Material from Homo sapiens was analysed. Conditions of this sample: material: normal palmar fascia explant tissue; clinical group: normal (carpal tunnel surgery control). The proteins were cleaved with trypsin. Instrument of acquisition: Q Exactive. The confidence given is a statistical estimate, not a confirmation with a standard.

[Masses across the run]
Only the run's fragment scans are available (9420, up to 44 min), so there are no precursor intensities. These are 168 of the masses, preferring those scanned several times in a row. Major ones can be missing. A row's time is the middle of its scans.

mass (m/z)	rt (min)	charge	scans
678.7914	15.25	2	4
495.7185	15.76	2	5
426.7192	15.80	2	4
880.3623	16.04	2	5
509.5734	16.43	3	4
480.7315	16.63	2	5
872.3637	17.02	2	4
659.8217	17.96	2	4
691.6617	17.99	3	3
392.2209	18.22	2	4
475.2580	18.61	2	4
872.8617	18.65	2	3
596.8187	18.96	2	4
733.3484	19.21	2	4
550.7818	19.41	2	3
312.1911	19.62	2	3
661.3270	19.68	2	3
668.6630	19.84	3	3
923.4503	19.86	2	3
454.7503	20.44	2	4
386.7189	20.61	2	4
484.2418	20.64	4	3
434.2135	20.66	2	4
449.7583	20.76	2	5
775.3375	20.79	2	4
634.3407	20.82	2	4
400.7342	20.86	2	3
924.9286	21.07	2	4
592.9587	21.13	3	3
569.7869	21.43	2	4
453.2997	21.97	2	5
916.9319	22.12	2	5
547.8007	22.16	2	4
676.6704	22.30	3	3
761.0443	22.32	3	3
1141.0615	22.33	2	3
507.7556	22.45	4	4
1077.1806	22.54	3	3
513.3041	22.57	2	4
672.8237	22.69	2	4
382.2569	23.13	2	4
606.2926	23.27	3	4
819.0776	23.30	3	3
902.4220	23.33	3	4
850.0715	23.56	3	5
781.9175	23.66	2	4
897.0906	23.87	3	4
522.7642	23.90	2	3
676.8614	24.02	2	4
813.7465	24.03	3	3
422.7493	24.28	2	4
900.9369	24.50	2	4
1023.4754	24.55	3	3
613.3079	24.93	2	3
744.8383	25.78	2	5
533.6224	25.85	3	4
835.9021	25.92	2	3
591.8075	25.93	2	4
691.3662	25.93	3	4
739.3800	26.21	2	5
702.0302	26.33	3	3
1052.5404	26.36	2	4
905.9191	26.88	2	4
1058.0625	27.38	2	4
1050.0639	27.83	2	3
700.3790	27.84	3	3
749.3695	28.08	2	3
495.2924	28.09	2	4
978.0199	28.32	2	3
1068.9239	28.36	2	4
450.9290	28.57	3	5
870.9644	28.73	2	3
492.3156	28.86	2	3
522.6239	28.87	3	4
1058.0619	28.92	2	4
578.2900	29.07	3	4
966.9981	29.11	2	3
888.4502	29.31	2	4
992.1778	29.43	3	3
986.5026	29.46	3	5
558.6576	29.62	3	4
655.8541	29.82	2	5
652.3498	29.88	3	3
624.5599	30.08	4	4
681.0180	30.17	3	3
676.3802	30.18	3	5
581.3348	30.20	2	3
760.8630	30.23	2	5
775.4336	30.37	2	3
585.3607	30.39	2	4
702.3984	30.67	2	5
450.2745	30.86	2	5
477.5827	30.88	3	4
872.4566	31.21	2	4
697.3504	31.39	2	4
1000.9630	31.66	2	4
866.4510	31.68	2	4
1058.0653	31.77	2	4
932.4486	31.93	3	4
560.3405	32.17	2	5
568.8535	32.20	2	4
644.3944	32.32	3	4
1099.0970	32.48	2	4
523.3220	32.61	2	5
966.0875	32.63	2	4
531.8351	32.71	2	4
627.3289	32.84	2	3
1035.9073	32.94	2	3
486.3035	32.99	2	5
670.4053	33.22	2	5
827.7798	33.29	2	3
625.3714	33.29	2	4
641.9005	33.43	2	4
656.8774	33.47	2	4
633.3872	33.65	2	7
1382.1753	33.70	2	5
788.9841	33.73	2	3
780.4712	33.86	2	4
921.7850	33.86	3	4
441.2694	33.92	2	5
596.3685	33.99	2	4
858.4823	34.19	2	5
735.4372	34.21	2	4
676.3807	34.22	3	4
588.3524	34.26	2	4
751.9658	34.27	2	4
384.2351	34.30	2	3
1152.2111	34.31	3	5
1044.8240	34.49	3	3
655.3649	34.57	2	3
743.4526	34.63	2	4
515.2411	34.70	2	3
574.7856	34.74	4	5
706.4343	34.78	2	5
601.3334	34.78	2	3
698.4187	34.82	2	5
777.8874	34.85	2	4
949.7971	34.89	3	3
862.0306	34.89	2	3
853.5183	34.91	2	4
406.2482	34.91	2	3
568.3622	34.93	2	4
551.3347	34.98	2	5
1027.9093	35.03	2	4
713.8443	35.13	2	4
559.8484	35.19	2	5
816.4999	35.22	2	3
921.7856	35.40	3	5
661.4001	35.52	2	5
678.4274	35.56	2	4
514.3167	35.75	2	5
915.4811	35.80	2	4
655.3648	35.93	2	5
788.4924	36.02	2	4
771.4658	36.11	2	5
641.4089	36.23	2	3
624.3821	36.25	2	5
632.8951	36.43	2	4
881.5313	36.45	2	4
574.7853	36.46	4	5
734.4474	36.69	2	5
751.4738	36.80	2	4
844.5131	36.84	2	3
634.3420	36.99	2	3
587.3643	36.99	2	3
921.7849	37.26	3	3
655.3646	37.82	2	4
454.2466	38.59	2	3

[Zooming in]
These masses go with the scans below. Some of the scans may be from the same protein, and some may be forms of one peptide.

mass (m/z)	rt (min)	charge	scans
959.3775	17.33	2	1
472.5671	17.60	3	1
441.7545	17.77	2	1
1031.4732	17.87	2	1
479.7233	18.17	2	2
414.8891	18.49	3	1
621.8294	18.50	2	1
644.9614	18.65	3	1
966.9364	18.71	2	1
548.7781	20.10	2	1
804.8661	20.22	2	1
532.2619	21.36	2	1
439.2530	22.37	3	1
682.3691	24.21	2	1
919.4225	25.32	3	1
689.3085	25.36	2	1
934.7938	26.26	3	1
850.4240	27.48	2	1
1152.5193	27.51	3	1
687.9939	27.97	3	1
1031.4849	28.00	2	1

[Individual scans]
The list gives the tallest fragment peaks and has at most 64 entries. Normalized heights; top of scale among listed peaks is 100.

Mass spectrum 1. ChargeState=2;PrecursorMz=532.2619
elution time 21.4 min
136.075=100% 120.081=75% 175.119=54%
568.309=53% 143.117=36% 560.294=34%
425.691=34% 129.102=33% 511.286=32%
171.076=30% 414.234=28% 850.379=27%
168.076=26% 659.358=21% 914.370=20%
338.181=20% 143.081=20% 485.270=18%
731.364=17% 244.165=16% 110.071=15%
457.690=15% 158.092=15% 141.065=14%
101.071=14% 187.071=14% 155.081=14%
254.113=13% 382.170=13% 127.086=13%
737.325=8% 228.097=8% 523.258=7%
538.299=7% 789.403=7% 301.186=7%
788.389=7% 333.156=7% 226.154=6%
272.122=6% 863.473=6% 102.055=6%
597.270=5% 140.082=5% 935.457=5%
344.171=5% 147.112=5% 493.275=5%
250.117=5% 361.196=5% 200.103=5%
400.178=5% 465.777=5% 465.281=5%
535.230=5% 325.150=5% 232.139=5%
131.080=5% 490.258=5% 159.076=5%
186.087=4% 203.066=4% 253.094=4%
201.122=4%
Peptide matches:
1. QGFYGPP(+15.99)GPK [0.75]
2. another sequence or form [0.25]
Protein: Collagen alpha-1(XVI) chain (COL16A1, Q07092), if the peptide is right
Peak labels: 101.071 [a1+], 120.081 [imm F], 127.086 [int GP-CO], 129.102 [y1-H2O+], 136.075 [imm Y], 143.081 [int P(+15.99)G-CO], 147.112 [y1+], 155.081 [int GP], 158.092 [a2+], 168.076 [b2-H2O+], 171.076 [int P(+15.99)G], 186.087 [b2+], 226.154 [y2-H2O+], 244.165 [y2+], 301.186 [y3+], 325.150 [int GPP(+15.99)G], 333.156 [b3+], 414.234 [y4+], 511.286 [y5+], 523.258 [p-H2O++], 535.230 [b5-H2O+], 568.309 [y6+], 731.364 [y7+], 935.457 [y9+]

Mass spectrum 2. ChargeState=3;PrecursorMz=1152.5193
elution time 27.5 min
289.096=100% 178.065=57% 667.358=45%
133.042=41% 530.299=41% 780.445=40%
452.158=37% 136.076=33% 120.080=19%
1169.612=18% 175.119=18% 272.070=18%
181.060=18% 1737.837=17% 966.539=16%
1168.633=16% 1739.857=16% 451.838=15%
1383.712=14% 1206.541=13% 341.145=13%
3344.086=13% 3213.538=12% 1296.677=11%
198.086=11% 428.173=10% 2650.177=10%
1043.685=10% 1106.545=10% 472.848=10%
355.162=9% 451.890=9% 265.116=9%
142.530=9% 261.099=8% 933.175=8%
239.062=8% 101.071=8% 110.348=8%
Peptide matches:
1. C(+57.02)QYTFSVASPNESSC(+57.02)PEQSQAMSVIHNLQR [0.90]
Protein: Myocilin (MYOC, Q99972)
Peak labels: 101.071 [imm Q], 120.080 [imm F], 133.042 [a1+], 136.076 [imm Y], 175.119 [y1+], 261.099 [a2+], 265.116 [int YT], 272.070 [b2-NH3+], 289.096 [b2+], 341.145 [int PNE], 355.162 [int PEQ], 428.173 [int SPNE], 452.158 [b3+], 530.299 [y4+], 667.358 [y5+], 780.445 [y6+], 966.539 [y8+], 1168.633 [y10+], 1206.541 [y21++], 1296.677 [y11+], 1383.712 [y12+], 1737.837 [y15+]

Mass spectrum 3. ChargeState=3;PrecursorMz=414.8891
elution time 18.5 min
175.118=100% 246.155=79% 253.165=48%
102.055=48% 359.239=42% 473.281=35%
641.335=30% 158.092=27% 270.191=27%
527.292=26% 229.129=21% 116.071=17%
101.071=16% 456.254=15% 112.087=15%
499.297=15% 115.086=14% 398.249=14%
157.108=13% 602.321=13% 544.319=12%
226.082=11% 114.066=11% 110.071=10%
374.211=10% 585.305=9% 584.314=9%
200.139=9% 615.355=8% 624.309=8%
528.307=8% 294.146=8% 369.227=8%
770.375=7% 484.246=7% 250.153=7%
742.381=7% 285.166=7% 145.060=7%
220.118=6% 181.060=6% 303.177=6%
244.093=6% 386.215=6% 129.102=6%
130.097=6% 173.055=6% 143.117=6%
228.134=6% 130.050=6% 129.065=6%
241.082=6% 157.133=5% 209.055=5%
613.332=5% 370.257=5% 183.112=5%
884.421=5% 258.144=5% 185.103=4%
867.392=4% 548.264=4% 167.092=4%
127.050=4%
Peptide matches:
1. LRQENENLAR [0.99]
Protein: Myocilin (MYOC, Q99972)
Peak labels: 101.071 [imm Q], 102.055 [imm E], 112.087 [imm R-NH3], 157.108 [y1-H2O+], 158.092 [y1-NH3+], 175.118 [y1+], 200.139 [int NL-CO], 226.082 [int EN-H2O], 228.134 [int NL], 229.129 [y2-NH3+], 244.093 [int EN], 246.155 [y2+], 253.165 [b2-NH3+], 270.191 [b2+], 285.166 [int RQ], 359.239 [y3+], 370.257 [a3+], 398.249 [b3+], 456.254 [y4-NH3+], 473.281 [y4+], 499.297 [a4+], 527.292 [b4+], 584.314 [y5-H2O+], 602.321 [y5+], 624.309 [b5-NH3+], 641.335 [b5+], 742.381 [a6+], 770.375 [b6+], 867.392 [b7-NH3+], 884.421 [b7+]

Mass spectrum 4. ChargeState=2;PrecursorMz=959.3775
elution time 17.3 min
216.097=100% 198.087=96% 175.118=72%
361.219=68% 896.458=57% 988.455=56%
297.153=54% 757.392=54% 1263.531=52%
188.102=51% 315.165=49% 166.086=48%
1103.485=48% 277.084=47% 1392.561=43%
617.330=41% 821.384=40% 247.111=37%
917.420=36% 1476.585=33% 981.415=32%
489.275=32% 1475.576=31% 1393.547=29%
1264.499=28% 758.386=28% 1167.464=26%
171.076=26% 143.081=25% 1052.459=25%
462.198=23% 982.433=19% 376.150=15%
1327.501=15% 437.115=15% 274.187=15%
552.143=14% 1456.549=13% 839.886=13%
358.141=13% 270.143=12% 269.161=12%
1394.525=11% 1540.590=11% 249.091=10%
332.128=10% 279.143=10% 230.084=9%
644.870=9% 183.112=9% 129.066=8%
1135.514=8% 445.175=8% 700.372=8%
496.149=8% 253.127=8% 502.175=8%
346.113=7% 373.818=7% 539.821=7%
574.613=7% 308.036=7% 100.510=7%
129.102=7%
Peptide matches:
1. NTVM(+15.99)EC(+57.02)DAC(+57.02)GM(+15.99)QQSVR [0.99]
Protein: Cartilage oligomeric matrix protein (COMP, P49747)
Peak labels: 175.118 [y1+], 188.102 [a2+], 198.087 [b2-H2O+], 216.097 [b2+], 247.111 [int VM(+15.99)], 249.091 [int M(+15.99)E-CO], 274.187 [y2+], 277.084 [int M(+15.99)E], 297.153 [b3-H2O+], 315.165 [b3+], 358.141 [int VM(+15.99)E-H2O], 361.219 [y3+], 376.150 [int VM(+15.99)E], 437.115 [int M(+15.99)EC(+57.02)], 445.175 [b4-NH3+], 462.198 [b4+], 489.275 [y4+], 552.143 [int M(+15.99)EC(+57.02)D], 617.330 [y5+], 700.372 [y6-CH4SO+], 757.392 [y7-CH4SO+], 821.384 [y7+], 917.420 [y8-CH4SO+], 981.415 [y8+], 988.455 [y9-CH4SO+], 1052.459 [y9+], 1103.485 [y10-CH4SO+], 1167.464 [y10+], 1327.501 [y11+], 1392.561 [y12-CH4SO+], 1456.549 [y12+]

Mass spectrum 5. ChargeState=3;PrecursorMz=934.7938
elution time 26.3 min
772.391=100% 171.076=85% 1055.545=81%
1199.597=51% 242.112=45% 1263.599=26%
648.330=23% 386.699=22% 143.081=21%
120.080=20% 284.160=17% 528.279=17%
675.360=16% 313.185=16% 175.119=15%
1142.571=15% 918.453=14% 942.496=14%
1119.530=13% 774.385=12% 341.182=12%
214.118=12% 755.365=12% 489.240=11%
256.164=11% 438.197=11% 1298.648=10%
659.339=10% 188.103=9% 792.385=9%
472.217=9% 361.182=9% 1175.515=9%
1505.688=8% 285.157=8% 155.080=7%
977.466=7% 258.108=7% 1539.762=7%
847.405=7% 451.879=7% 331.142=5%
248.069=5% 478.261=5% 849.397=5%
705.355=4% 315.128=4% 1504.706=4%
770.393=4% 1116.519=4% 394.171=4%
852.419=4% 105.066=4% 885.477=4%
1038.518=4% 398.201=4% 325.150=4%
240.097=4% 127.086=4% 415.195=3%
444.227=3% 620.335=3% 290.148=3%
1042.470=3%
Peptide matches:
1. GSP(+15.99)GPP(+15.99)GPIGPP(+15.99)GFP(+15.99)GAVGSP(+15.99)GLP(+15.99)GLQGER [0.65]
2. another sequence or form [0.35]
Protein: Collagen alpha-1(XVI) chain (COL16A1, Q07092), if the peptide is right
Peak labels: 120.080 [imm F], 127.086 [int GP-CO], 143.081 [int P(+15.99)G-CO], 155.080 [int GP], 171.076 [int P(+15.99)G], 175.119 [y1+], 240.097 [b3-H2O+], 242.112 [int P(+15.99)GA], 258.108 [b3+], 284.160 [int P(+15.99)GL], 285.157 [int GAVG], 315.128 [b4+], 325.150 [int GPP(+15.99)G], 341.182 [int P(+15.99)GAV], 361.182 [y3+], 386.699 [y7++], 394.171 [b5-H2O+], 398.201 [int P(+15.99)GAVG], 415.195 [int PP(+15.99)GF], 438.197 [int P(+15.99)GPP(+15.99)G], 472.217 [y4-NH3+], 478.261 [int PP(+15.99)GPI], 489.240 [y4+], 528.279 [y10++], 659.339 [y6+], 705.355 [y15-NH3++], 755.365 [y7-NH3+], 770.393 [y16++], 772.391 [y7+], 774.385 [b9-H2O+], 792.385 [b9+], 849.397 [b10+], 885.477 [y8+], 942.496 [y9+], 1038.518 [y10-NH3+], 1055.545 [y10+], 1116.519 [b13+], 1142.571 [y11+], 1199.597 [y12+], 1263.599 [b14+], 1298.648 [y13+], 1504.706 [b17+], 1539.762 [y16+]

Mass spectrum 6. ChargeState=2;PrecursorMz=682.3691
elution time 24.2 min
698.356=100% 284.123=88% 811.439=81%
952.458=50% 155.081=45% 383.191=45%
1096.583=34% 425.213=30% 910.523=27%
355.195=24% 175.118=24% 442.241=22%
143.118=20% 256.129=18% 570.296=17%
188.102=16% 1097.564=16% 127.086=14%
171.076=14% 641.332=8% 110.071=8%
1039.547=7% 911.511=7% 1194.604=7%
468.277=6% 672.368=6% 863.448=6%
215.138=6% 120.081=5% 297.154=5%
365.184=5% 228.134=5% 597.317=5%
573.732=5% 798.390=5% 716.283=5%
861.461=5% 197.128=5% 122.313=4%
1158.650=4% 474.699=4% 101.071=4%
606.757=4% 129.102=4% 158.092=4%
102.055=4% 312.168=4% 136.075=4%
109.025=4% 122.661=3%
Peptide matches:
1. GLPGEVLGAQP(+15.99)GPR [0.70]
2. another sequence or form [0.30]
Protein: Collagen alpha-2(IV) chain (COL4A2, P08572), if the peptide is right
Peak labels: 101.071 [imm Q], 102.055 [imm E], 127.086 [int PG-CO], 143.118 [a2+], 155.081 [int PG], 158.092 [y1-NH3+], 171.076 [int P(+15.99)G], 175.118 [y1+], 284.123 [int PGE], 312.168 [y3-NH3+], 383.191 [int PGEV], 425.213 [y4-NH3+], 442.241 [y4+], 570.296 [y5+], 597.317 [y12++], 641.332 [y6+], 698.356 [y7+], 811.439 [y8+], 910.523 [y9+], 1039.547 [y10+], 1096.583 [y11+]

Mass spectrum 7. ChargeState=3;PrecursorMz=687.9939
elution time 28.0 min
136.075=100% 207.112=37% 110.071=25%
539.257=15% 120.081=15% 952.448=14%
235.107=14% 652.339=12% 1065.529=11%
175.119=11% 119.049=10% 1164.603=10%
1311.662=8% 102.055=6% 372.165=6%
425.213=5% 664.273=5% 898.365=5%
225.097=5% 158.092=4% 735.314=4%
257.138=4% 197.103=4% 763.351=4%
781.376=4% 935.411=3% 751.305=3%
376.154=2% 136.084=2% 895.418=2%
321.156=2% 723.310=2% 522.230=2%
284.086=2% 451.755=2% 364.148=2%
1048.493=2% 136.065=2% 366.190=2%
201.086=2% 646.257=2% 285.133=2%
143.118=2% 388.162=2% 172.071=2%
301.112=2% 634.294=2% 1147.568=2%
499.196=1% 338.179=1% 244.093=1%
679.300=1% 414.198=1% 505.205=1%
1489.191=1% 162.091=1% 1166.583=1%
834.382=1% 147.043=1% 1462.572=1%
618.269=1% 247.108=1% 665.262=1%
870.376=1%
Peptide matches:
1. YAEYSHFVLGNELNSYR [0.98]
Protein: Angiopoietin-related protein 7 (ANGPTL7, O43827)
Peak labels: 102.055 [imm E], 110.071 [imm H], 120.081 [imm F], 136.075 [imm Y], 158.092 [y1-NH3+], 172.071 [int GN], 175.119 [y1+], 197.103 [int SH-CO], 201.086 [int AE], 207.112 [a2+], 225.097 [int SH], 235.107 [b2+], 244.093 [int NE], 257.138 [int HF-CO], 285.133 [int HF], 301.112 [int GNE], 321.156 [y2-NH3+], 338.179 [y2+], 364.148 [b3+], 372.165 [int SHF], 376.154 [b6++], 388.162 [int YSH], 414.198 [int LGNE], 425.213 [y3+], 522.230 [y4-NH3+], 539.257 [y4+], 652.339 [y5+], 723.310 [a6+], 751.305 [b6+], 781.376 [y6+], 870.376 [a7+], 895.418 [y7+], 898.365 [b7+], 935.411 [y8-NH3+], 952.448 [y8+], 1048.493 [y9-NH3+], 1065.529 [y9+], 1147.568 [y10-NH3+], 1164.603 [y10+], 1311.662 [y11+]

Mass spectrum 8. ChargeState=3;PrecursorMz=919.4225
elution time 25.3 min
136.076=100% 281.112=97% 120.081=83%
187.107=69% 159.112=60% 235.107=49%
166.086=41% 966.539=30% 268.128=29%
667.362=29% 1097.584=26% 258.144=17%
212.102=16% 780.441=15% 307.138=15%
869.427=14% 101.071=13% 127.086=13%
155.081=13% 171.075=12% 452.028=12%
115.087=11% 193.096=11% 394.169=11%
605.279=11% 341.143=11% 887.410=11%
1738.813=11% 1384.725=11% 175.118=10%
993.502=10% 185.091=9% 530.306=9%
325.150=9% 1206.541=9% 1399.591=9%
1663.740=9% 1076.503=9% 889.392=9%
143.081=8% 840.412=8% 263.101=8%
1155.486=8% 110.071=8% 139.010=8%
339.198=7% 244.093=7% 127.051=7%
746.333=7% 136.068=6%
Relative to scan 2, this peptide measures about 699.29 Da lighter. Recurring here: that scan's y1+, y4+, y5+, y6+, y8+ and y21++.
Peptide matches:
1. SVASPNESSC(+57.02)PEQSQAMSVIHNLQR [0.90]
Protein: Myocilin (MYOC, Q99972)
Peak labels: 101.071 [imm Q], 110.071 [imm H], 159.112 [a2+], 175.118 [y1+], 187.107 [b2+], 258.144 [b3+], 341.143 [int PNE], 530.306 [y4+], 667.362 [y5+], 780.441 [y6+], 869.427 [y15++], 966.539 [y8+], 1097.584 [y9+], 1206.541 [y21++]

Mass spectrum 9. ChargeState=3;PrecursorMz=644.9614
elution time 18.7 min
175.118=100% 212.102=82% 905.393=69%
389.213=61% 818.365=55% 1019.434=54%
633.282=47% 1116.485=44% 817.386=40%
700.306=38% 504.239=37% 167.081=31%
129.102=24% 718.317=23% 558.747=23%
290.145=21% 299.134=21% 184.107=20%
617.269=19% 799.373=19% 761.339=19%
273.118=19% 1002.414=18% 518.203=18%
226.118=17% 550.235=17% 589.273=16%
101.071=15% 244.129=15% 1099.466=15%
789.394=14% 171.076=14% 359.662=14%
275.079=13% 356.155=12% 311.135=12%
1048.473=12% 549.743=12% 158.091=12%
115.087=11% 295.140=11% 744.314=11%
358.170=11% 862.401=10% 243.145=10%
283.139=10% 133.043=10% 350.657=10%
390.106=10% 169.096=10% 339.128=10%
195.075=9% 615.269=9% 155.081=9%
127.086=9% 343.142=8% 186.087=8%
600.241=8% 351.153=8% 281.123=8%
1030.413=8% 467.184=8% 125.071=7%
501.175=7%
Peptide matches:
1. KDNC(+57.02)VTVPNSGQEDVDR [0.99]
Protein: Cartilage oligomeric matrix protein (COMP, P49747)
Peak labels: 101.071 [imm Q], 133.043 [imm C(cam)], 158.091 [y1-NH3+], 171.076 [b3-NH3++], 175.118 [y1+], 184.107 [int PN-CO], 186.087 [int GQ], 212.102 [int PN], 226.118 [b2-H2O+], 244.129 [b2+], 273.118 [y2-NH3+], 275.079 [int NC(+57.02)], 281.123 [int PNS-H2O], 290.145 [y2+], 299.134 [int PNS], 350.657 [b6-H2O++], 351.153 [b6-NH3++], 356.155 [int PNSG], 358.170 [b3+], 359.662 [b6++], 389.213 [y3+], 390.106 [int DNC(+57.02)], 501.175 [b4-NH3+], 504.239 [y4+], 518.203 [b4+], 549.743 [b10-NH3++], 550.235 [y10-NH3++], 558.747 [y10++], 589.273 [a5+], 600.241 [b5-NH3+], 615.269 [y5-H2O+], 617.269 [b5+], 633.282 [y5+], 700.306 [b6-H2O+], 718.317 [b6+], 744.314 [y6-NH3+], 761.339 [y6+], 789.394 [a7+], 799.373 [b7-H2O+], 817.386 [b7+], 818.365 [y7+], 905.393 [y8+], 1002.414 [y9-NH3+], 1019.434 [y9+], 1099.466 [y10-NH3+], 1116.485 [y10+]

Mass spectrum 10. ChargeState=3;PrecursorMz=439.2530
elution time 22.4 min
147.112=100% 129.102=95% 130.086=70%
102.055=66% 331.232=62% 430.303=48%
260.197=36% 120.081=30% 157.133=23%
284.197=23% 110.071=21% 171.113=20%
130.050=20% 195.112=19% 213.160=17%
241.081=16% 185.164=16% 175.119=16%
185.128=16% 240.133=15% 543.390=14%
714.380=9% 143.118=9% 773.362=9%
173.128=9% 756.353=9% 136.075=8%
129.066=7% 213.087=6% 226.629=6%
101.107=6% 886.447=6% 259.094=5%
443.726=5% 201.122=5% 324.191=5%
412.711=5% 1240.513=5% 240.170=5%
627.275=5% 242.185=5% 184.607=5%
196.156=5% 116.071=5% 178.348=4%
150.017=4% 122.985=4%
Peptide matches:
1. KKEEEELVALK [0.99]
Protein: Troponin T, fast skeletal muscle (TNNT3, P45378) (or a close relative)
Peak labels: 101.107 [a1+], 102.055 [imm E], 129.102 [b2++], 130.086 [y1-NH3+], 143.118 [int VA-CO], 147.112 [y1+], 157.133 [int AL-CO], 171.113 [int VA], 185.128 [int AL], 185.164 [int LV-CO], 213.160 [int LV], 240.170 [b2-NH3+], 241.081 [int EE-H2O], 242.185 [y2-H2O+], 259.094 [int EE], 260.197 [y2+], 284.197 [int LVA], 331.232 [y3+], 430.303 [y4+], 443.726 [b7++], 543.390 [y5+], 756.353 [b6-NH3+], 773.362 [b6+], 886.447 [b7+]

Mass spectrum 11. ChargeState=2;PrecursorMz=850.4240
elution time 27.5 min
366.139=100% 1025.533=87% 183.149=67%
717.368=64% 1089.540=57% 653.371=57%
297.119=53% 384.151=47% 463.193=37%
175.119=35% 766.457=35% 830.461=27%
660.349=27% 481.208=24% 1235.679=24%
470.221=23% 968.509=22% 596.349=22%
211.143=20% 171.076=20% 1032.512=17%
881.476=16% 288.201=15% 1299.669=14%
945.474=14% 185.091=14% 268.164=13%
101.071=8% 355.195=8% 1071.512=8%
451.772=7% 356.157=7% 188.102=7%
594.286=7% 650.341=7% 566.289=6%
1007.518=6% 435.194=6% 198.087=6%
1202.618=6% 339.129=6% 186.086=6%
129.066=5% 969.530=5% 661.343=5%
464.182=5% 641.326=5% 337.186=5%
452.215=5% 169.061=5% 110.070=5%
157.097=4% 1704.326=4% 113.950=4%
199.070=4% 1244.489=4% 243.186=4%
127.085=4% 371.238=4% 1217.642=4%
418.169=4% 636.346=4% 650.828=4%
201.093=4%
Peptide matches:
1. QGQSPLGSDLGP(+15.99)QMLR [0.50]
2. QGQSPLGSDLGPQM(+15.99)LR [0.45]
These differ only in where the modification sits.
Protein: Cartilage oligomeric matrix protein (COMP, P49747)
Peak labels, assuming the first: 101.071 [a1+], 169.061 [b2-NH3+], 175.119 [y1+], 186.086 [b2+], 268.164 [int PLG], 288.201 [y2+], 297.119 [b3-NH3+], 355.195 [int SPLG], 384.151 [b4-NH3+], 470.221 [int PLGSD], 481.208 [b5-NH3+], 594.286 [b6-NH3+], 641.326 [y12-H2O++], 650.341 [y12++], 660.349 [y5+], 717.368 [y6+], 830.461 [y7+], 945.474 [y8+], 1032.512 [y9+], 1071.512 [y10-H2O+], 1089.540 [y10+], 1202.618 [y11+], 1299.669 [y12+]

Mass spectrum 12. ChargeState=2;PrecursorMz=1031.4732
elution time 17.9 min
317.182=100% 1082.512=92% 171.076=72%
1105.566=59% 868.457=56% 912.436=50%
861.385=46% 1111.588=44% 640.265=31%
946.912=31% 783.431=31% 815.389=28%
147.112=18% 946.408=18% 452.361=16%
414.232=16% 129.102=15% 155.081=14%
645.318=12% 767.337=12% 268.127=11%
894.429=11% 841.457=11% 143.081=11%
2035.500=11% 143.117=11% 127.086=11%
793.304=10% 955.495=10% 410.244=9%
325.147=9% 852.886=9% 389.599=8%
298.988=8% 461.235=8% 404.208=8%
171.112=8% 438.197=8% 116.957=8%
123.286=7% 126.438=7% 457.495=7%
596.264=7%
Peptide matches:
1. GLP(+15.99)GPP(+15.99)GSNGNP(+15.99)GPP(+15.99)GPSGSP(+15.99)GK [0.35]
2. another sequence or form [0.65]
Protein: Collagen alpha-1(III) chain (COL3A1, P02461), if the peptide is right
Peak labels: 127.086 [int GP-CO], 129.102 [y1-H2O+], 143.081 [int P(+15.99)G-CO], 143.117 [a2+], 147.112 [y1+], 155.081 [int GP], 171.076 [int P(+15.99)G], 171.112 [b2+], 268.127 [int P(+15.99)GP], 317.182 [y3+], 325.147 [int GPP(+15.99)G], 404.208 [y4+], 438.197 [int P(+15.99)GPP(+15.99)G], 461.235 [y5+], 645.318 [y7+], 815.389 [y9+], 852.886 [y19-NH3++], 861.385 [y19++], 894.429 [y10-H2O+], 912.436 [y10+], 946.408 [y21++], 946.912 [y21++ 13C], 1082.512 [y12+]

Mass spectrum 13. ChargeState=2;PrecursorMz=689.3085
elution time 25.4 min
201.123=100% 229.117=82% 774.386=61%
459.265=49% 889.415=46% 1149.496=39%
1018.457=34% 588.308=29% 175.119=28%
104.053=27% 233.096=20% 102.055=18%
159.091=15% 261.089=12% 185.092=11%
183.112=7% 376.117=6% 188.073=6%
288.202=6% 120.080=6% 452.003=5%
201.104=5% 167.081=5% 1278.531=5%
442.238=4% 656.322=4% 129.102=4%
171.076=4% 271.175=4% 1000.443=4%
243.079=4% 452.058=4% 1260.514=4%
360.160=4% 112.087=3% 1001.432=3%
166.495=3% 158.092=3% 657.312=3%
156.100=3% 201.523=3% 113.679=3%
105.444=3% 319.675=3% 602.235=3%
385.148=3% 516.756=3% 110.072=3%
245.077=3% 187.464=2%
Peptide matches:
1. VEMEDWEGNLR [0.99]
Protein: Angiopoietin-related protein 7 (ANGPTL7, O43827)
Peak labels: 102.055 [imm E], 104.053 [imm M], 112.087 [imm R-NH3], 158.092 [y1-NH3+], 159.091 [imm W], 175.119 [y1+], 201.123 [a2+], 229.117 [b2+], 233.096 [int EM-CO], 243.079 [int EM-H2O], 245.077 [int ED], 261.089 [int EM], 271.175 [y2-NH3+], 288.202 [y2+], 360.160 [b3+], 376.117 [int MED], 442.238 [y4-NH3+], 459.265 [y4+], 588.308 [y5+], 774.386 [y6+], 889.415 [y7+], 1000.443 [y8-H2O+], 1001.432 [y8-NH3+], 1018.457 [y8+], 1149.496 [y9+], 1278.531 [y10+]

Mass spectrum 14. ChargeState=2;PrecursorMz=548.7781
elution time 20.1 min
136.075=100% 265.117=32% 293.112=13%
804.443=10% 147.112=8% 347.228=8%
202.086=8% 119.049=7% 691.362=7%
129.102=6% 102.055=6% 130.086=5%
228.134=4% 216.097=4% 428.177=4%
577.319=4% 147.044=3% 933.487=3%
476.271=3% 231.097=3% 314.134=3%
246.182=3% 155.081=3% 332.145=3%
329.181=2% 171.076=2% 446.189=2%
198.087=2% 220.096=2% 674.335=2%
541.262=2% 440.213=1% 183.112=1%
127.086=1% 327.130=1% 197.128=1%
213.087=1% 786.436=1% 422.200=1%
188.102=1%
Peptide matches:
1. YELNTETVK [0.99]
Protein: Myocilin (MYOC, Q99972)
Peak labels: 102.055 [imm E], 129.102 [y1-H2O+], 130.086 [y1-NH3+], 136.075 [imm Y], 147.112 [y1+], 188.102 [int NT-CO], 198.087 [int NT-H2O], 213.087 [int TE-H2O], 216.097 [int NT], 228.134 [int LN], 231.097 [int TE], 246.182 [y2+], 265.117 [a2+], 293.112 [b2+], 314.134 [int TET-H2O], 329.181 [int LNT], 332.145 [int TET], 347.228 [y3+], 446.189 [int NTET], 476.271 [y4+], 577.319 [y5+], 674.335 [y6-NH3+], 691.362 [y6+], 786.436 [y7-H2O+], 804.443 [y7+], 933.487 [y8+]

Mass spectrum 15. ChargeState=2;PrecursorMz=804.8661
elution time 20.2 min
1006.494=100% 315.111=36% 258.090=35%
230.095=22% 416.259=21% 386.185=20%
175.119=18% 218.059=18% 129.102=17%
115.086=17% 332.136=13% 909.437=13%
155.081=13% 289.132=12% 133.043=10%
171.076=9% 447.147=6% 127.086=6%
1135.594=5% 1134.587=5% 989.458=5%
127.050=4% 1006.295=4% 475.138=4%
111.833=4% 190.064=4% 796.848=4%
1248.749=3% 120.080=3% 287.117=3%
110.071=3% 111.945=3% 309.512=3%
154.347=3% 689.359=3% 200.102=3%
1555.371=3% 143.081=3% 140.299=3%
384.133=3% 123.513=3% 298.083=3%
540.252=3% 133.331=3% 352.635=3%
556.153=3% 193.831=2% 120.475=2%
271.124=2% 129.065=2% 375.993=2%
Peptide matches:
1. C(+57.02)GPC(+57.02)KPGYTGDQIR [0.99]
Protein: Thrombospondin-4 (THBS4, P35443)
Peak labels: 127.086 [int GP-CO], 133.043 [a1+], 155.081 [int GP], 175.119 [y1+], 190.064 [a2+], 218.059 [b2+], 230.095 [int PC(+57.02)-CO], 258.090 [int PC(+57.02)], 287.117 [a3+], 289.132 [int C(+57.02)K], 315.111 [b3+], 386.185 [int PC(+57.02)K], 416.259 [y3+], 447.147 [a4+], 475.138 [b4+], 689.359 [y6+], 909.437 [y8+], 989.458 [y9-NH3+], 1006.494 [y9+], 1134.587 [y10+], 1135.594 [y10+ 13C]

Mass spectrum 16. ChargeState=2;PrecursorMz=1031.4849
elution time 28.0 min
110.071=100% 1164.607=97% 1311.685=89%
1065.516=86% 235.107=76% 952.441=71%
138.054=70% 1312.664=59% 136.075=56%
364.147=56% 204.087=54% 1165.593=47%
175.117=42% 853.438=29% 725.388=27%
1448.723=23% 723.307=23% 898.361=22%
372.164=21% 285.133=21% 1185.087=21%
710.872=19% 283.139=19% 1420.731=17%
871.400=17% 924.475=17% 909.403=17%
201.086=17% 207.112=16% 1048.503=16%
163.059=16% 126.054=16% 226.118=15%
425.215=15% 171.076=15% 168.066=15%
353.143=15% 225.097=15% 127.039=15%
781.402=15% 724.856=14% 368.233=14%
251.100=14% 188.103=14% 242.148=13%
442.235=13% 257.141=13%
The same neutral mass as scan 7, in a different charge state and at about the same time. Recurring here: that scan's b3+, b7+, y1+, y3+, y8+, y9+, y10+ and y11+.
Peptide matches:
1. YAEYSHFVLGNELNSYR [0.99]
Protein: Angiopoietin-related protein 7 (ANGPTL7, O43827)
Peak labels: 110.071 [imm H], 136.075 [imm Y], 175.117 [y1+], 201.086 [int AE], 207.112 [a2+], 225.097 [int SH], 235.107 [b2+], 251.100 [int YS], 285.133 [int HF], 364.147 [b3+], 372.164 [int SHF], 425.215 [y3+], 724.856 [y12++], 898.361 [b7+], 952.441 [y8+], 1048.503 [y9-NH3+], 1065.516 [y9+], 1164.607 [y10+], 1311.685 [y11+], 1448.723 [y12+]

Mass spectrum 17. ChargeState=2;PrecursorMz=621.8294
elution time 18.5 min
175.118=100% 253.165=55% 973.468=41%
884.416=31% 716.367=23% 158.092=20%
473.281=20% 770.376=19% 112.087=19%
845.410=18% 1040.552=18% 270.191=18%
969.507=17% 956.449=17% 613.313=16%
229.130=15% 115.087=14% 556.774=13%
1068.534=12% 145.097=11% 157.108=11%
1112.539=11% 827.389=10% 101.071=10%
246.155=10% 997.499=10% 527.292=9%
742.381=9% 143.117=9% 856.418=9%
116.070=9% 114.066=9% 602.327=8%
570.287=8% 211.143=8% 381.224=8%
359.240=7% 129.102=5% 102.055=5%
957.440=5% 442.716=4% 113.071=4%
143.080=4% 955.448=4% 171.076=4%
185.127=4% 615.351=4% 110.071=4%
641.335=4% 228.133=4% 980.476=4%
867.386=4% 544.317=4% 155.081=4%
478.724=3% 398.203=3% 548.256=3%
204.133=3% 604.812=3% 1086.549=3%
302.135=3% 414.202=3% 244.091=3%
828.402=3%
The same neutral mass as scan 3, in a different charge state and at about the same time. Shared peaks include that scan's b5+, b6+, b7+, y1+, y2+, y3+, y4+ and y5+.
Peptide matches:
1. LRQENENLAR [0.99]
Protein: Myocilin (MYOC, Q99972)
Peak labels: 101.071 [imm Q], 102.055 [imm E], 112.087 [imm R-NH3], 157.108 [y1-H2O+], 158.092 [y1-NH3+], 175.118 [y1+], 185.127 [int LA], 228.133 [int NL], 229.130 [y2-NH3+], 244.091 [int EN], 246.155 [y2+], 253.165 [b2-NH3+], 270.191 [b2+], 359.240 [y3+], 381.224 [b3-NH3+], 414.202 [y7-H2O++], 442.716 [b7++], 473.281 [y4+], 478.724 [y8-NH3++], 527.292 [b4+], 556.774 [y9-NH3++], 602.327 [y5+], 613.313 [p-NH3++], 641.335 [b5+], 716.367 [y6+], 742.381 [a6+], 770.376 [b6+], 845.410 [y7+], 867.386 [b7-NH3+], 884.416 [b7+], 955.448 [y8-H2O+], 956.449 [y8-NH3+], 969.507 [a8+], 973.468 [y8+], 980.476 [b8-NH3+], 997.499 [b8+], 1068.534 [b9+], 1112.539 [y9-NH3+]

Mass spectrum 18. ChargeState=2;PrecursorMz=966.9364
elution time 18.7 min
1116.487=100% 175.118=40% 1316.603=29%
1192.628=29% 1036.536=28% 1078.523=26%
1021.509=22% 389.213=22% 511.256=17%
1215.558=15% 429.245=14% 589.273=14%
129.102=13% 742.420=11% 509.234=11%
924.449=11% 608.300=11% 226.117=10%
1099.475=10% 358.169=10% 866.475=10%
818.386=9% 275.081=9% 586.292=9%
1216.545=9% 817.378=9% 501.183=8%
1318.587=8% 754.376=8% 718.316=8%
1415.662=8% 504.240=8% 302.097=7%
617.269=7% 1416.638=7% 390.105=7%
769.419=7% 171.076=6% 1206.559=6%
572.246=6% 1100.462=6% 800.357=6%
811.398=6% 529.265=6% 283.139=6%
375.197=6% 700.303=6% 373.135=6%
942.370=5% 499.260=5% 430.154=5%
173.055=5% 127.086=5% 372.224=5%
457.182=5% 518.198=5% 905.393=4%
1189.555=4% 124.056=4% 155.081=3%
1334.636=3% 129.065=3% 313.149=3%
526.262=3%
Same neutral mass as scan 9, at another charge and at about the same time. Shared peaks include scan 9's b5+, b6+, b7+, y1+, y3+, y4+, y8+ and y10+.
Peptide matches:
1. KDNC(+57.02)VTVPNSGQEDVDR [0.99]
Protein: Cartilage oligomeric matrix protein (COMP, P49747)
Peak labels: 175.118 [y1+], 226.117 [b2-H2O+], 275.081 [int NC(+57.02)], 358.169 [b3+], 373.135 [int QED], 389.213 [y3+], 390.105 [int DNC(+57.02)], 430.154 [int GQED], 504.240 [y4+], 518.198 [b4+], 589.273 [a5+], 617.269 [b5+], 700.303 [b6-H2O+], 718.316 [b6+], 800.357 [b7-NH3+], 817.378 [b7+], 905.393 [y8+], 1116.487 [y10+], 1215.558 [y11+], 1316.603 [y12+], 1415.662 [y13+]

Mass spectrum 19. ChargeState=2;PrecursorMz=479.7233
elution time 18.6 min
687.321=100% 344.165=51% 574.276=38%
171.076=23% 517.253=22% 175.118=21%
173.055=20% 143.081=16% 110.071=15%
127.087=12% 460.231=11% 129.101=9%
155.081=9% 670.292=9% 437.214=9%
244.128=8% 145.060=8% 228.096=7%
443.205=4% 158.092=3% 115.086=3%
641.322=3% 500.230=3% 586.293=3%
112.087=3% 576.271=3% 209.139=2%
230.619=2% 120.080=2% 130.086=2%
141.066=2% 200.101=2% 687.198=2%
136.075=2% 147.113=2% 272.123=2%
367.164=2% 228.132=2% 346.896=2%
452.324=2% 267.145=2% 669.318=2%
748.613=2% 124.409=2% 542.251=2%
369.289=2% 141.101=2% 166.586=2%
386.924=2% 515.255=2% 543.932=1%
Peptide matches:
1. DGVP(+15.99)GGPGMR [0.90]
Protein: Collagen alpha-1(III) chain (COL3A1, P02461)
Peak labels: 112.087 [imm R-NH3], 127.087 [int GP-CO], 143.081 [int P(+15.99)G-CO], 145.060 [a2+], 155.081 [int GP], 158.092 [y1-NH3+], 171.076 [int P(+15.99)G], 173.055 [b2+], 175.118 [y1+], 228.096 [int P(+15.99)GG], 244.128 [a3+], 272.123 [b3+], 344.165 [y7++], 367.164 [b4-H2O+], 443.205 [y4-NH3+], 460.231 [y4+], 500.230 [y5-NH3+], 517.253 [y5+], 574.276 [y6+], 670.292 [y7-NH3+], 687.321 [y7+]

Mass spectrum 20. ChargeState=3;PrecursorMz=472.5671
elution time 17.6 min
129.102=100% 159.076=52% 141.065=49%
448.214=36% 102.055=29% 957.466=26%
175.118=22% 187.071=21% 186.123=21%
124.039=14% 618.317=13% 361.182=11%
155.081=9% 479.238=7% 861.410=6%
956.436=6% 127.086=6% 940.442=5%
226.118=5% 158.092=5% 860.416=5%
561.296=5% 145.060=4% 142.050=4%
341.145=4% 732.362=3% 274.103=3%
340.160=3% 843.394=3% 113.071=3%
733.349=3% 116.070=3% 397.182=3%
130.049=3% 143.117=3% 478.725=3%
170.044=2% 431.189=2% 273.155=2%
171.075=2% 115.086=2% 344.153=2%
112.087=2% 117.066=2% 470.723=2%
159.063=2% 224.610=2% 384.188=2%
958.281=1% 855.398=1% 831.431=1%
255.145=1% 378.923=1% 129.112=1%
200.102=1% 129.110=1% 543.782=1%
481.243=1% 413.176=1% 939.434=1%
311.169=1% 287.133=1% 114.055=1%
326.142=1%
Peptide matches:
1. GESGKPGANGLSGER [0.99]
Protein: Collagen alpha-1(III) chain (COL3A1, P02461)
Peak labels: 102.055 [imm E], 112.087 [imm R-NH3], 117.066 [int SG-CO], 127.086 [int PG-CO], 129.112 [imm R], 145.060 [int SG], 155.081 [int PG], 158.092 [y1-NH3+], 159.076 [a2+], 175.118 [y1+], 186.123 [int GK], 187.071 [b2+], 224.610 [y4++], 226.118 [int PGA], 255.145 [int SGK-H2O], 273.155 [int SGK], 274.103 [b3+], 287.133 [y2-NH3+], 340.160 [int PGAN], 344.153 [y3-NH3+], 361.182 [y3+], 397.182 [int PGANG], 431.189 [y4-NH3+], 448.214 [y4+], 470.723 [y10-NH3++], 479.238 [y10++], 561.296 [y5+], 618.317 [y6+], 732.362 [y7+], 843.394 [y9-NH3+], 855.398 [b10+], 860.416 [y9+], 940.442 [y10-NH3+], 957.466 [y10+]

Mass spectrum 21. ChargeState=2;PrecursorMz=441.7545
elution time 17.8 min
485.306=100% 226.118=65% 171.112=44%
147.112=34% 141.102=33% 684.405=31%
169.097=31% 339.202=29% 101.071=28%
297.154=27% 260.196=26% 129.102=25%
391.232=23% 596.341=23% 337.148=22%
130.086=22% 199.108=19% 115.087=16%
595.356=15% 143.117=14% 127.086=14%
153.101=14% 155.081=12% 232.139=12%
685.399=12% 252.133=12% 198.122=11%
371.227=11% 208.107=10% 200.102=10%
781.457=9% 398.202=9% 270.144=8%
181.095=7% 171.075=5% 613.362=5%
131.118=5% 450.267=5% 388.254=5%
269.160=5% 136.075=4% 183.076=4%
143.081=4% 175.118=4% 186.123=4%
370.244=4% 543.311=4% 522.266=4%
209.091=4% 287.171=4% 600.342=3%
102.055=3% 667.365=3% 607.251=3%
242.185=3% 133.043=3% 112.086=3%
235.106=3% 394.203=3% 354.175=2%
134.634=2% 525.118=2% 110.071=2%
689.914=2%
Peptide matches:
1. TPAQPQLK [0.99]
Protein: Angiopoietin-related protein 7 (ANGPTL7, O43827)
Peak labels: 101.071 [imm Q], 129.102 [y1-H2O+], 130.086 [y1-NH3+], 141.102 [int PA-CO], 147.112 [y1+], 169.097 [int PA], 171.112 [a2+], 181.095 [b2-H2O+], 198.122 [int QP-CO], 199.108 [b2+], 200.102 [int AQ], 226.118 [int QP], 242.185 [y2-H2O+], 252.133 [b3-H2O+], 260.196 [y2+], 270.144 [b3+], 297.154 [int PAQ], 339.202 [int PQL], 354.175 [int QPQ], 370.244 [y3-H2O+], 371.227 [y3-NH3+], 388.254 [y3+], 391.232 [y7++], 398.202 [b4+], 485.306 [y4+], 522.266 [int PAQPQ], 596.341 [y5-NH3+], 613.362 [y5+], 684.405 [y6+], 781.457 [y7+]

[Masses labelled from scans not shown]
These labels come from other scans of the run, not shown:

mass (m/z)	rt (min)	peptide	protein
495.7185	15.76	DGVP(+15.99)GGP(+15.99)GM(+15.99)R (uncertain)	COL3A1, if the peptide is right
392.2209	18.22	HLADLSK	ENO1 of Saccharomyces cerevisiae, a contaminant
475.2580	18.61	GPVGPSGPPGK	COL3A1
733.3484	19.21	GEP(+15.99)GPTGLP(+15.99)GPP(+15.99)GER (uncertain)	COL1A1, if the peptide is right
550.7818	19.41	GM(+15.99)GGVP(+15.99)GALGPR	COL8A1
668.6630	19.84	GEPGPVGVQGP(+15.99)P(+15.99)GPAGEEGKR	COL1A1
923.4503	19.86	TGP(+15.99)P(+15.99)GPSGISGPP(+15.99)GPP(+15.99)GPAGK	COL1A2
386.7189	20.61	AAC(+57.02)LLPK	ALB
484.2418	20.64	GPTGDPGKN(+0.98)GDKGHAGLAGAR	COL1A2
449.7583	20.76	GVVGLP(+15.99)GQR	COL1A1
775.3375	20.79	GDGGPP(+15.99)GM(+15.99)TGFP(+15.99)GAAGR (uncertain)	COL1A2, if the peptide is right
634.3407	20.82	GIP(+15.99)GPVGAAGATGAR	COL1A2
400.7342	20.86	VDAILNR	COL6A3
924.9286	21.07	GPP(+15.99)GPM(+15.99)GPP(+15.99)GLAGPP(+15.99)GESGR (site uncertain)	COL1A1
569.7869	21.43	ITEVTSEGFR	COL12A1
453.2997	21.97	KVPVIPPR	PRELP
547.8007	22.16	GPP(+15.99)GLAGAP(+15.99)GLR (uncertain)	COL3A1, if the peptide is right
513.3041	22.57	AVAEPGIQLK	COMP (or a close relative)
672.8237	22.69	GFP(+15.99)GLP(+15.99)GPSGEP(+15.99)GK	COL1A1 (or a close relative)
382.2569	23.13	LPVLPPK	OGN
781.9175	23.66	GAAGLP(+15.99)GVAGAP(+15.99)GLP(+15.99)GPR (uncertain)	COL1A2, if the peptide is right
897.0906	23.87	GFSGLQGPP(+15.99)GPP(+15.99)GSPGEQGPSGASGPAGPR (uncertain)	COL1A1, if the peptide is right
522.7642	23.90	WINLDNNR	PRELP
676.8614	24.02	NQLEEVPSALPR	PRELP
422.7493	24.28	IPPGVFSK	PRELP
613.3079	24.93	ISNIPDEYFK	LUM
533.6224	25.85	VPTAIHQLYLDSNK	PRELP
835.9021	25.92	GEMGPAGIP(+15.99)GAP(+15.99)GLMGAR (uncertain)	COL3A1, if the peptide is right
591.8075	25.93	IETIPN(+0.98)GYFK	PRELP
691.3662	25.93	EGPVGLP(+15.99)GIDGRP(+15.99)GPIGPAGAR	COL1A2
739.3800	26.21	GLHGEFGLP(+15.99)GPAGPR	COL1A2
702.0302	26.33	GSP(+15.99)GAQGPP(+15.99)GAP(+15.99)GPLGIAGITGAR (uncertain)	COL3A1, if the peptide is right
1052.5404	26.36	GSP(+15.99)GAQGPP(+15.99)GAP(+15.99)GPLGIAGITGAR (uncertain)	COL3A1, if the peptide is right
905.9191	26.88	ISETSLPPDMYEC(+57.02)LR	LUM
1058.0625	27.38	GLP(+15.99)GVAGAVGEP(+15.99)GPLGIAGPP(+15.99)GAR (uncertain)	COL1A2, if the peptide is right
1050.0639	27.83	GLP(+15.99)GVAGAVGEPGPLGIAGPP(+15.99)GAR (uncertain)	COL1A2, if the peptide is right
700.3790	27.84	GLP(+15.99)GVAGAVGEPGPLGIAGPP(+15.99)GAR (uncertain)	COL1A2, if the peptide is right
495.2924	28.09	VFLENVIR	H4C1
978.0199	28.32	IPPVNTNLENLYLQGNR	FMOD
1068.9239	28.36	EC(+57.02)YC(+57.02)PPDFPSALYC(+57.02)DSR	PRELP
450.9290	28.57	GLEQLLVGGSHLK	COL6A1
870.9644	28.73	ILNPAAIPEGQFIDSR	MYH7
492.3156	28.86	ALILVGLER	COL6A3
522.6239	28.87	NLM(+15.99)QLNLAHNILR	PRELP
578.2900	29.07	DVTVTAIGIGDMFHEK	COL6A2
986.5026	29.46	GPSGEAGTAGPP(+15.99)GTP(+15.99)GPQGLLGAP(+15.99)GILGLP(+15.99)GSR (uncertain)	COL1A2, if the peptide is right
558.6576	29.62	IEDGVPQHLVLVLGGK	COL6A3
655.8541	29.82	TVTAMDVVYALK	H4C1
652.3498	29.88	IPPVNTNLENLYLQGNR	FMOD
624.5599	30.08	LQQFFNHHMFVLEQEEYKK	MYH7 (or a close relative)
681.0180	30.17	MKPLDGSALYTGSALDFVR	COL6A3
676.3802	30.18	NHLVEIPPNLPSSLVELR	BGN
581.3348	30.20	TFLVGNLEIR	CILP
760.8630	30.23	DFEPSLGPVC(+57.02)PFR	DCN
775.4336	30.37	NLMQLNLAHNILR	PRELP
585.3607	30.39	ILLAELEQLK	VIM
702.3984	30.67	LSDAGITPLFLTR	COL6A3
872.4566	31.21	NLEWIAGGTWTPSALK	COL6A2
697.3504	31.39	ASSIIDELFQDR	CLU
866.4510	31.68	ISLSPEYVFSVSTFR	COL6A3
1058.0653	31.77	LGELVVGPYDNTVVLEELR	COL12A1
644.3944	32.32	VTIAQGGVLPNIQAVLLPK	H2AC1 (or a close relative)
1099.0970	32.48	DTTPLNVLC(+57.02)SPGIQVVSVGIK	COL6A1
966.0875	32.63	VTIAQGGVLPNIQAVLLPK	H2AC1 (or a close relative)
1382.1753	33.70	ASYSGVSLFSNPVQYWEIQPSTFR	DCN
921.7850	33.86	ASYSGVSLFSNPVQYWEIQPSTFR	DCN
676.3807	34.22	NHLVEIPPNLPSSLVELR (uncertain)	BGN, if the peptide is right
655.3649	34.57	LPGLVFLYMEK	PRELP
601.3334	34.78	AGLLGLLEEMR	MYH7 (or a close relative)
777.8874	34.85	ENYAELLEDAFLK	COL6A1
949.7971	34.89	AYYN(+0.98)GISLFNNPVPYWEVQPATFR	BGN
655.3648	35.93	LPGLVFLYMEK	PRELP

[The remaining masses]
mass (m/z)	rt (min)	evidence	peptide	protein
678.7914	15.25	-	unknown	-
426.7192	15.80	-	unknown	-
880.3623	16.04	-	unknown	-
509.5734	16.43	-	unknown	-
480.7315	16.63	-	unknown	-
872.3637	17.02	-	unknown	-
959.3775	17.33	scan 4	NTVM(+15.99)EC(+57.02)DAC(+57.02)GM(+15.99)QQSVR	COMP
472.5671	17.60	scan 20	GESGKPGANGLSGER	COL3A1
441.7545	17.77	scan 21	TPAQPQLK	ANGPTL7
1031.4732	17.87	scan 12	GLP(+15.99)GPP(+15.99)GSNGNP(+15.99)GPP(+15.99)GPSGSP(+15.99)GK (only a guess)	COL3A1, if the peptide is right
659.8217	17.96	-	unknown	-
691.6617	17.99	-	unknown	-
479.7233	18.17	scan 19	DGVP(+15.99)GGPGMR	COL3A1
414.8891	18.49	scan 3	LRQENENLAR	MYOC
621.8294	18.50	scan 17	LRQENENLAR	MYOC
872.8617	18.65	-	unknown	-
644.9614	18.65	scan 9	KDNC(+57.02)VTVPNSGQEDVDR	COMP
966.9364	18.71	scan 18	KDNC(+57.02)VTVPNSGQEDVDR	COMP
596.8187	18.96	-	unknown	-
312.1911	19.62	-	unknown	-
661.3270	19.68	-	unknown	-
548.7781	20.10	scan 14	YELNTETVK	MYOC
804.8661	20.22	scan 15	C(+57.02)GPC(+57.02)KPGYTGDQIR	THBS4
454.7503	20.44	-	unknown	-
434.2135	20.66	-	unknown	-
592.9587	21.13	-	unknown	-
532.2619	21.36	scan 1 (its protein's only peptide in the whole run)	QGFYGPP(+15.99)GPK (uncertain)	COL16A1, if the peptide is right (rests on one peptide)
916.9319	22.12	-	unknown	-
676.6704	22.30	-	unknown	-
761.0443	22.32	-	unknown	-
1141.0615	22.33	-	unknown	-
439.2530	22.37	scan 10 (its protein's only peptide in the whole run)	KKEEEELVALK	TNNT3 (or a close relative) (rests on one peptide)
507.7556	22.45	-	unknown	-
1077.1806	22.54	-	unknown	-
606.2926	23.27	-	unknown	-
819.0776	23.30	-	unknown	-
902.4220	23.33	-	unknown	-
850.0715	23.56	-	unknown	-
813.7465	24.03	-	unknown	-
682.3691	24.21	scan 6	GLPGEVLGAQP(+15.99)GPR (uncertain)	COL4A2, if the peptide is right
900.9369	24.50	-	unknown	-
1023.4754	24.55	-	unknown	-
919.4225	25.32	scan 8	SVASPNESSC(+57.02)PEQSQAMSVIHNLQR	MYOC
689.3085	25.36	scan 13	VEMEDWEGNLR	ANGPTL7
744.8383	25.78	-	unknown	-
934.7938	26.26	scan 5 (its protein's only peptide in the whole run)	GSP(+15.99)GPP(+15.99)GPIGPP(+15.99)GFP(+15.99)GAVGSP(+15.99)GLP(+15.99)GLQGER (uncertain)	COL16A1, if the peptide is right (rests on one peptide)
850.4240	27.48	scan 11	QGQSPLGSDLGP(+15.99)QMLR (site uncertain)	COMP
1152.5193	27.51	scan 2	C(+57.02)QYTFSVASPNESSC(+57.02)PEQSQAMSVIHNLQR	MYOC
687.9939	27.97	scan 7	YAEYSHFVLGNELNSYR	ANGPTL7
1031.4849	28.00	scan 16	YAEYSHFVLGNELNSYR	ANGPTL7
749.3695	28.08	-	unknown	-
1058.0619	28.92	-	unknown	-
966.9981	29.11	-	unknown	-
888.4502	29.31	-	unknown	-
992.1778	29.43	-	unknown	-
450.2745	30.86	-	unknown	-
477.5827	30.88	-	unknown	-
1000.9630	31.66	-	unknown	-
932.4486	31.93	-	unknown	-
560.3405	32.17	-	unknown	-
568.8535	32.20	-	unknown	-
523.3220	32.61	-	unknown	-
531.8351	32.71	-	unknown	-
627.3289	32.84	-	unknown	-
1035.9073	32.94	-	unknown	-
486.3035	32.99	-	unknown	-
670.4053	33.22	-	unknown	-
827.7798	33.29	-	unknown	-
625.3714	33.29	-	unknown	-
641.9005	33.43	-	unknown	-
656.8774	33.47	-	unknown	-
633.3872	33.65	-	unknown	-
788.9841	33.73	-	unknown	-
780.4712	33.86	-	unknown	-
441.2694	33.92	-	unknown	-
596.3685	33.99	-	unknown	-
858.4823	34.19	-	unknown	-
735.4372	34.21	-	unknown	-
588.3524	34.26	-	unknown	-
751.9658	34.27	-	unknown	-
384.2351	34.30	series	probably an ethoxylated polymer, one of a series 44.026 Da apart in neutral mass	-
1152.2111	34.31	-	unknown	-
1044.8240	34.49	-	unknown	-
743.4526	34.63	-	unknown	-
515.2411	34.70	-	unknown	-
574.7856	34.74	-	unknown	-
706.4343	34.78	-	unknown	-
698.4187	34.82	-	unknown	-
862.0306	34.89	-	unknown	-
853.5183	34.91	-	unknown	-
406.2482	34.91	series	probably an ethoxylated polymer, one of a series 44.026 Da apart in neutral mass	-
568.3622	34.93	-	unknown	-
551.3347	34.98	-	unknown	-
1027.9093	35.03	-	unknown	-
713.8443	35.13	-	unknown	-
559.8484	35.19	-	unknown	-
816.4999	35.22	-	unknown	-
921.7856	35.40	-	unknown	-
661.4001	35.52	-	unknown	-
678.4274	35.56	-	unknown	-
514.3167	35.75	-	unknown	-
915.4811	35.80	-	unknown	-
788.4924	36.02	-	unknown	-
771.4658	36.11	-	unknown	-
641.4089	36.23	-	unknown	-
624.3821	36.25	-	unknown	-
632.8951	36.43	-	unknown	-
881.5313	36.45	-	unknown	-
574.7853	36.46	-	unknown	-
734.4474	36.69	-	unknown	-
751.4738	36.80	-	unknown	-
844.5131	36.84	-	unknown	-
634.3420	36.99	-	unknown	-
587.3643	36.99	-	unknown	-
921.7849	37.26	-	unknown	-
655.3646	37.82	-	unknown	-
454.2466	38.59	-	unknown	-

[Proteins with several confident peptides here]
- Scans 2, 3, 8, 14 and 17: 4 peptides of Myocilin (MYOC, Q99972). These scans cover residues 47-76, 159-168 and 347-355 of its 504 residues.
- Scans 4, 9, 11 and 18: 3 peptides of Cartilage oligomeric matrix protein (COMP, P49747). These scans cover residues 21-36, 64-79 and 289-305 of its 757 residues.
- Scans 7, 13, 16 and 21: 3 peptides of Angiopoietin-related protein 7 (ANGPTL7, O43827). These scans cover residues 34-41 and 221-248 of its 346 residues.
- Scans 19 and 20: 2 peptides of Collagen alpha-1(III) chain (COL3A1, P02461). These scans cover residues 527-536 and 978-992 of its 1466 residues. Scan 12 may belong here too.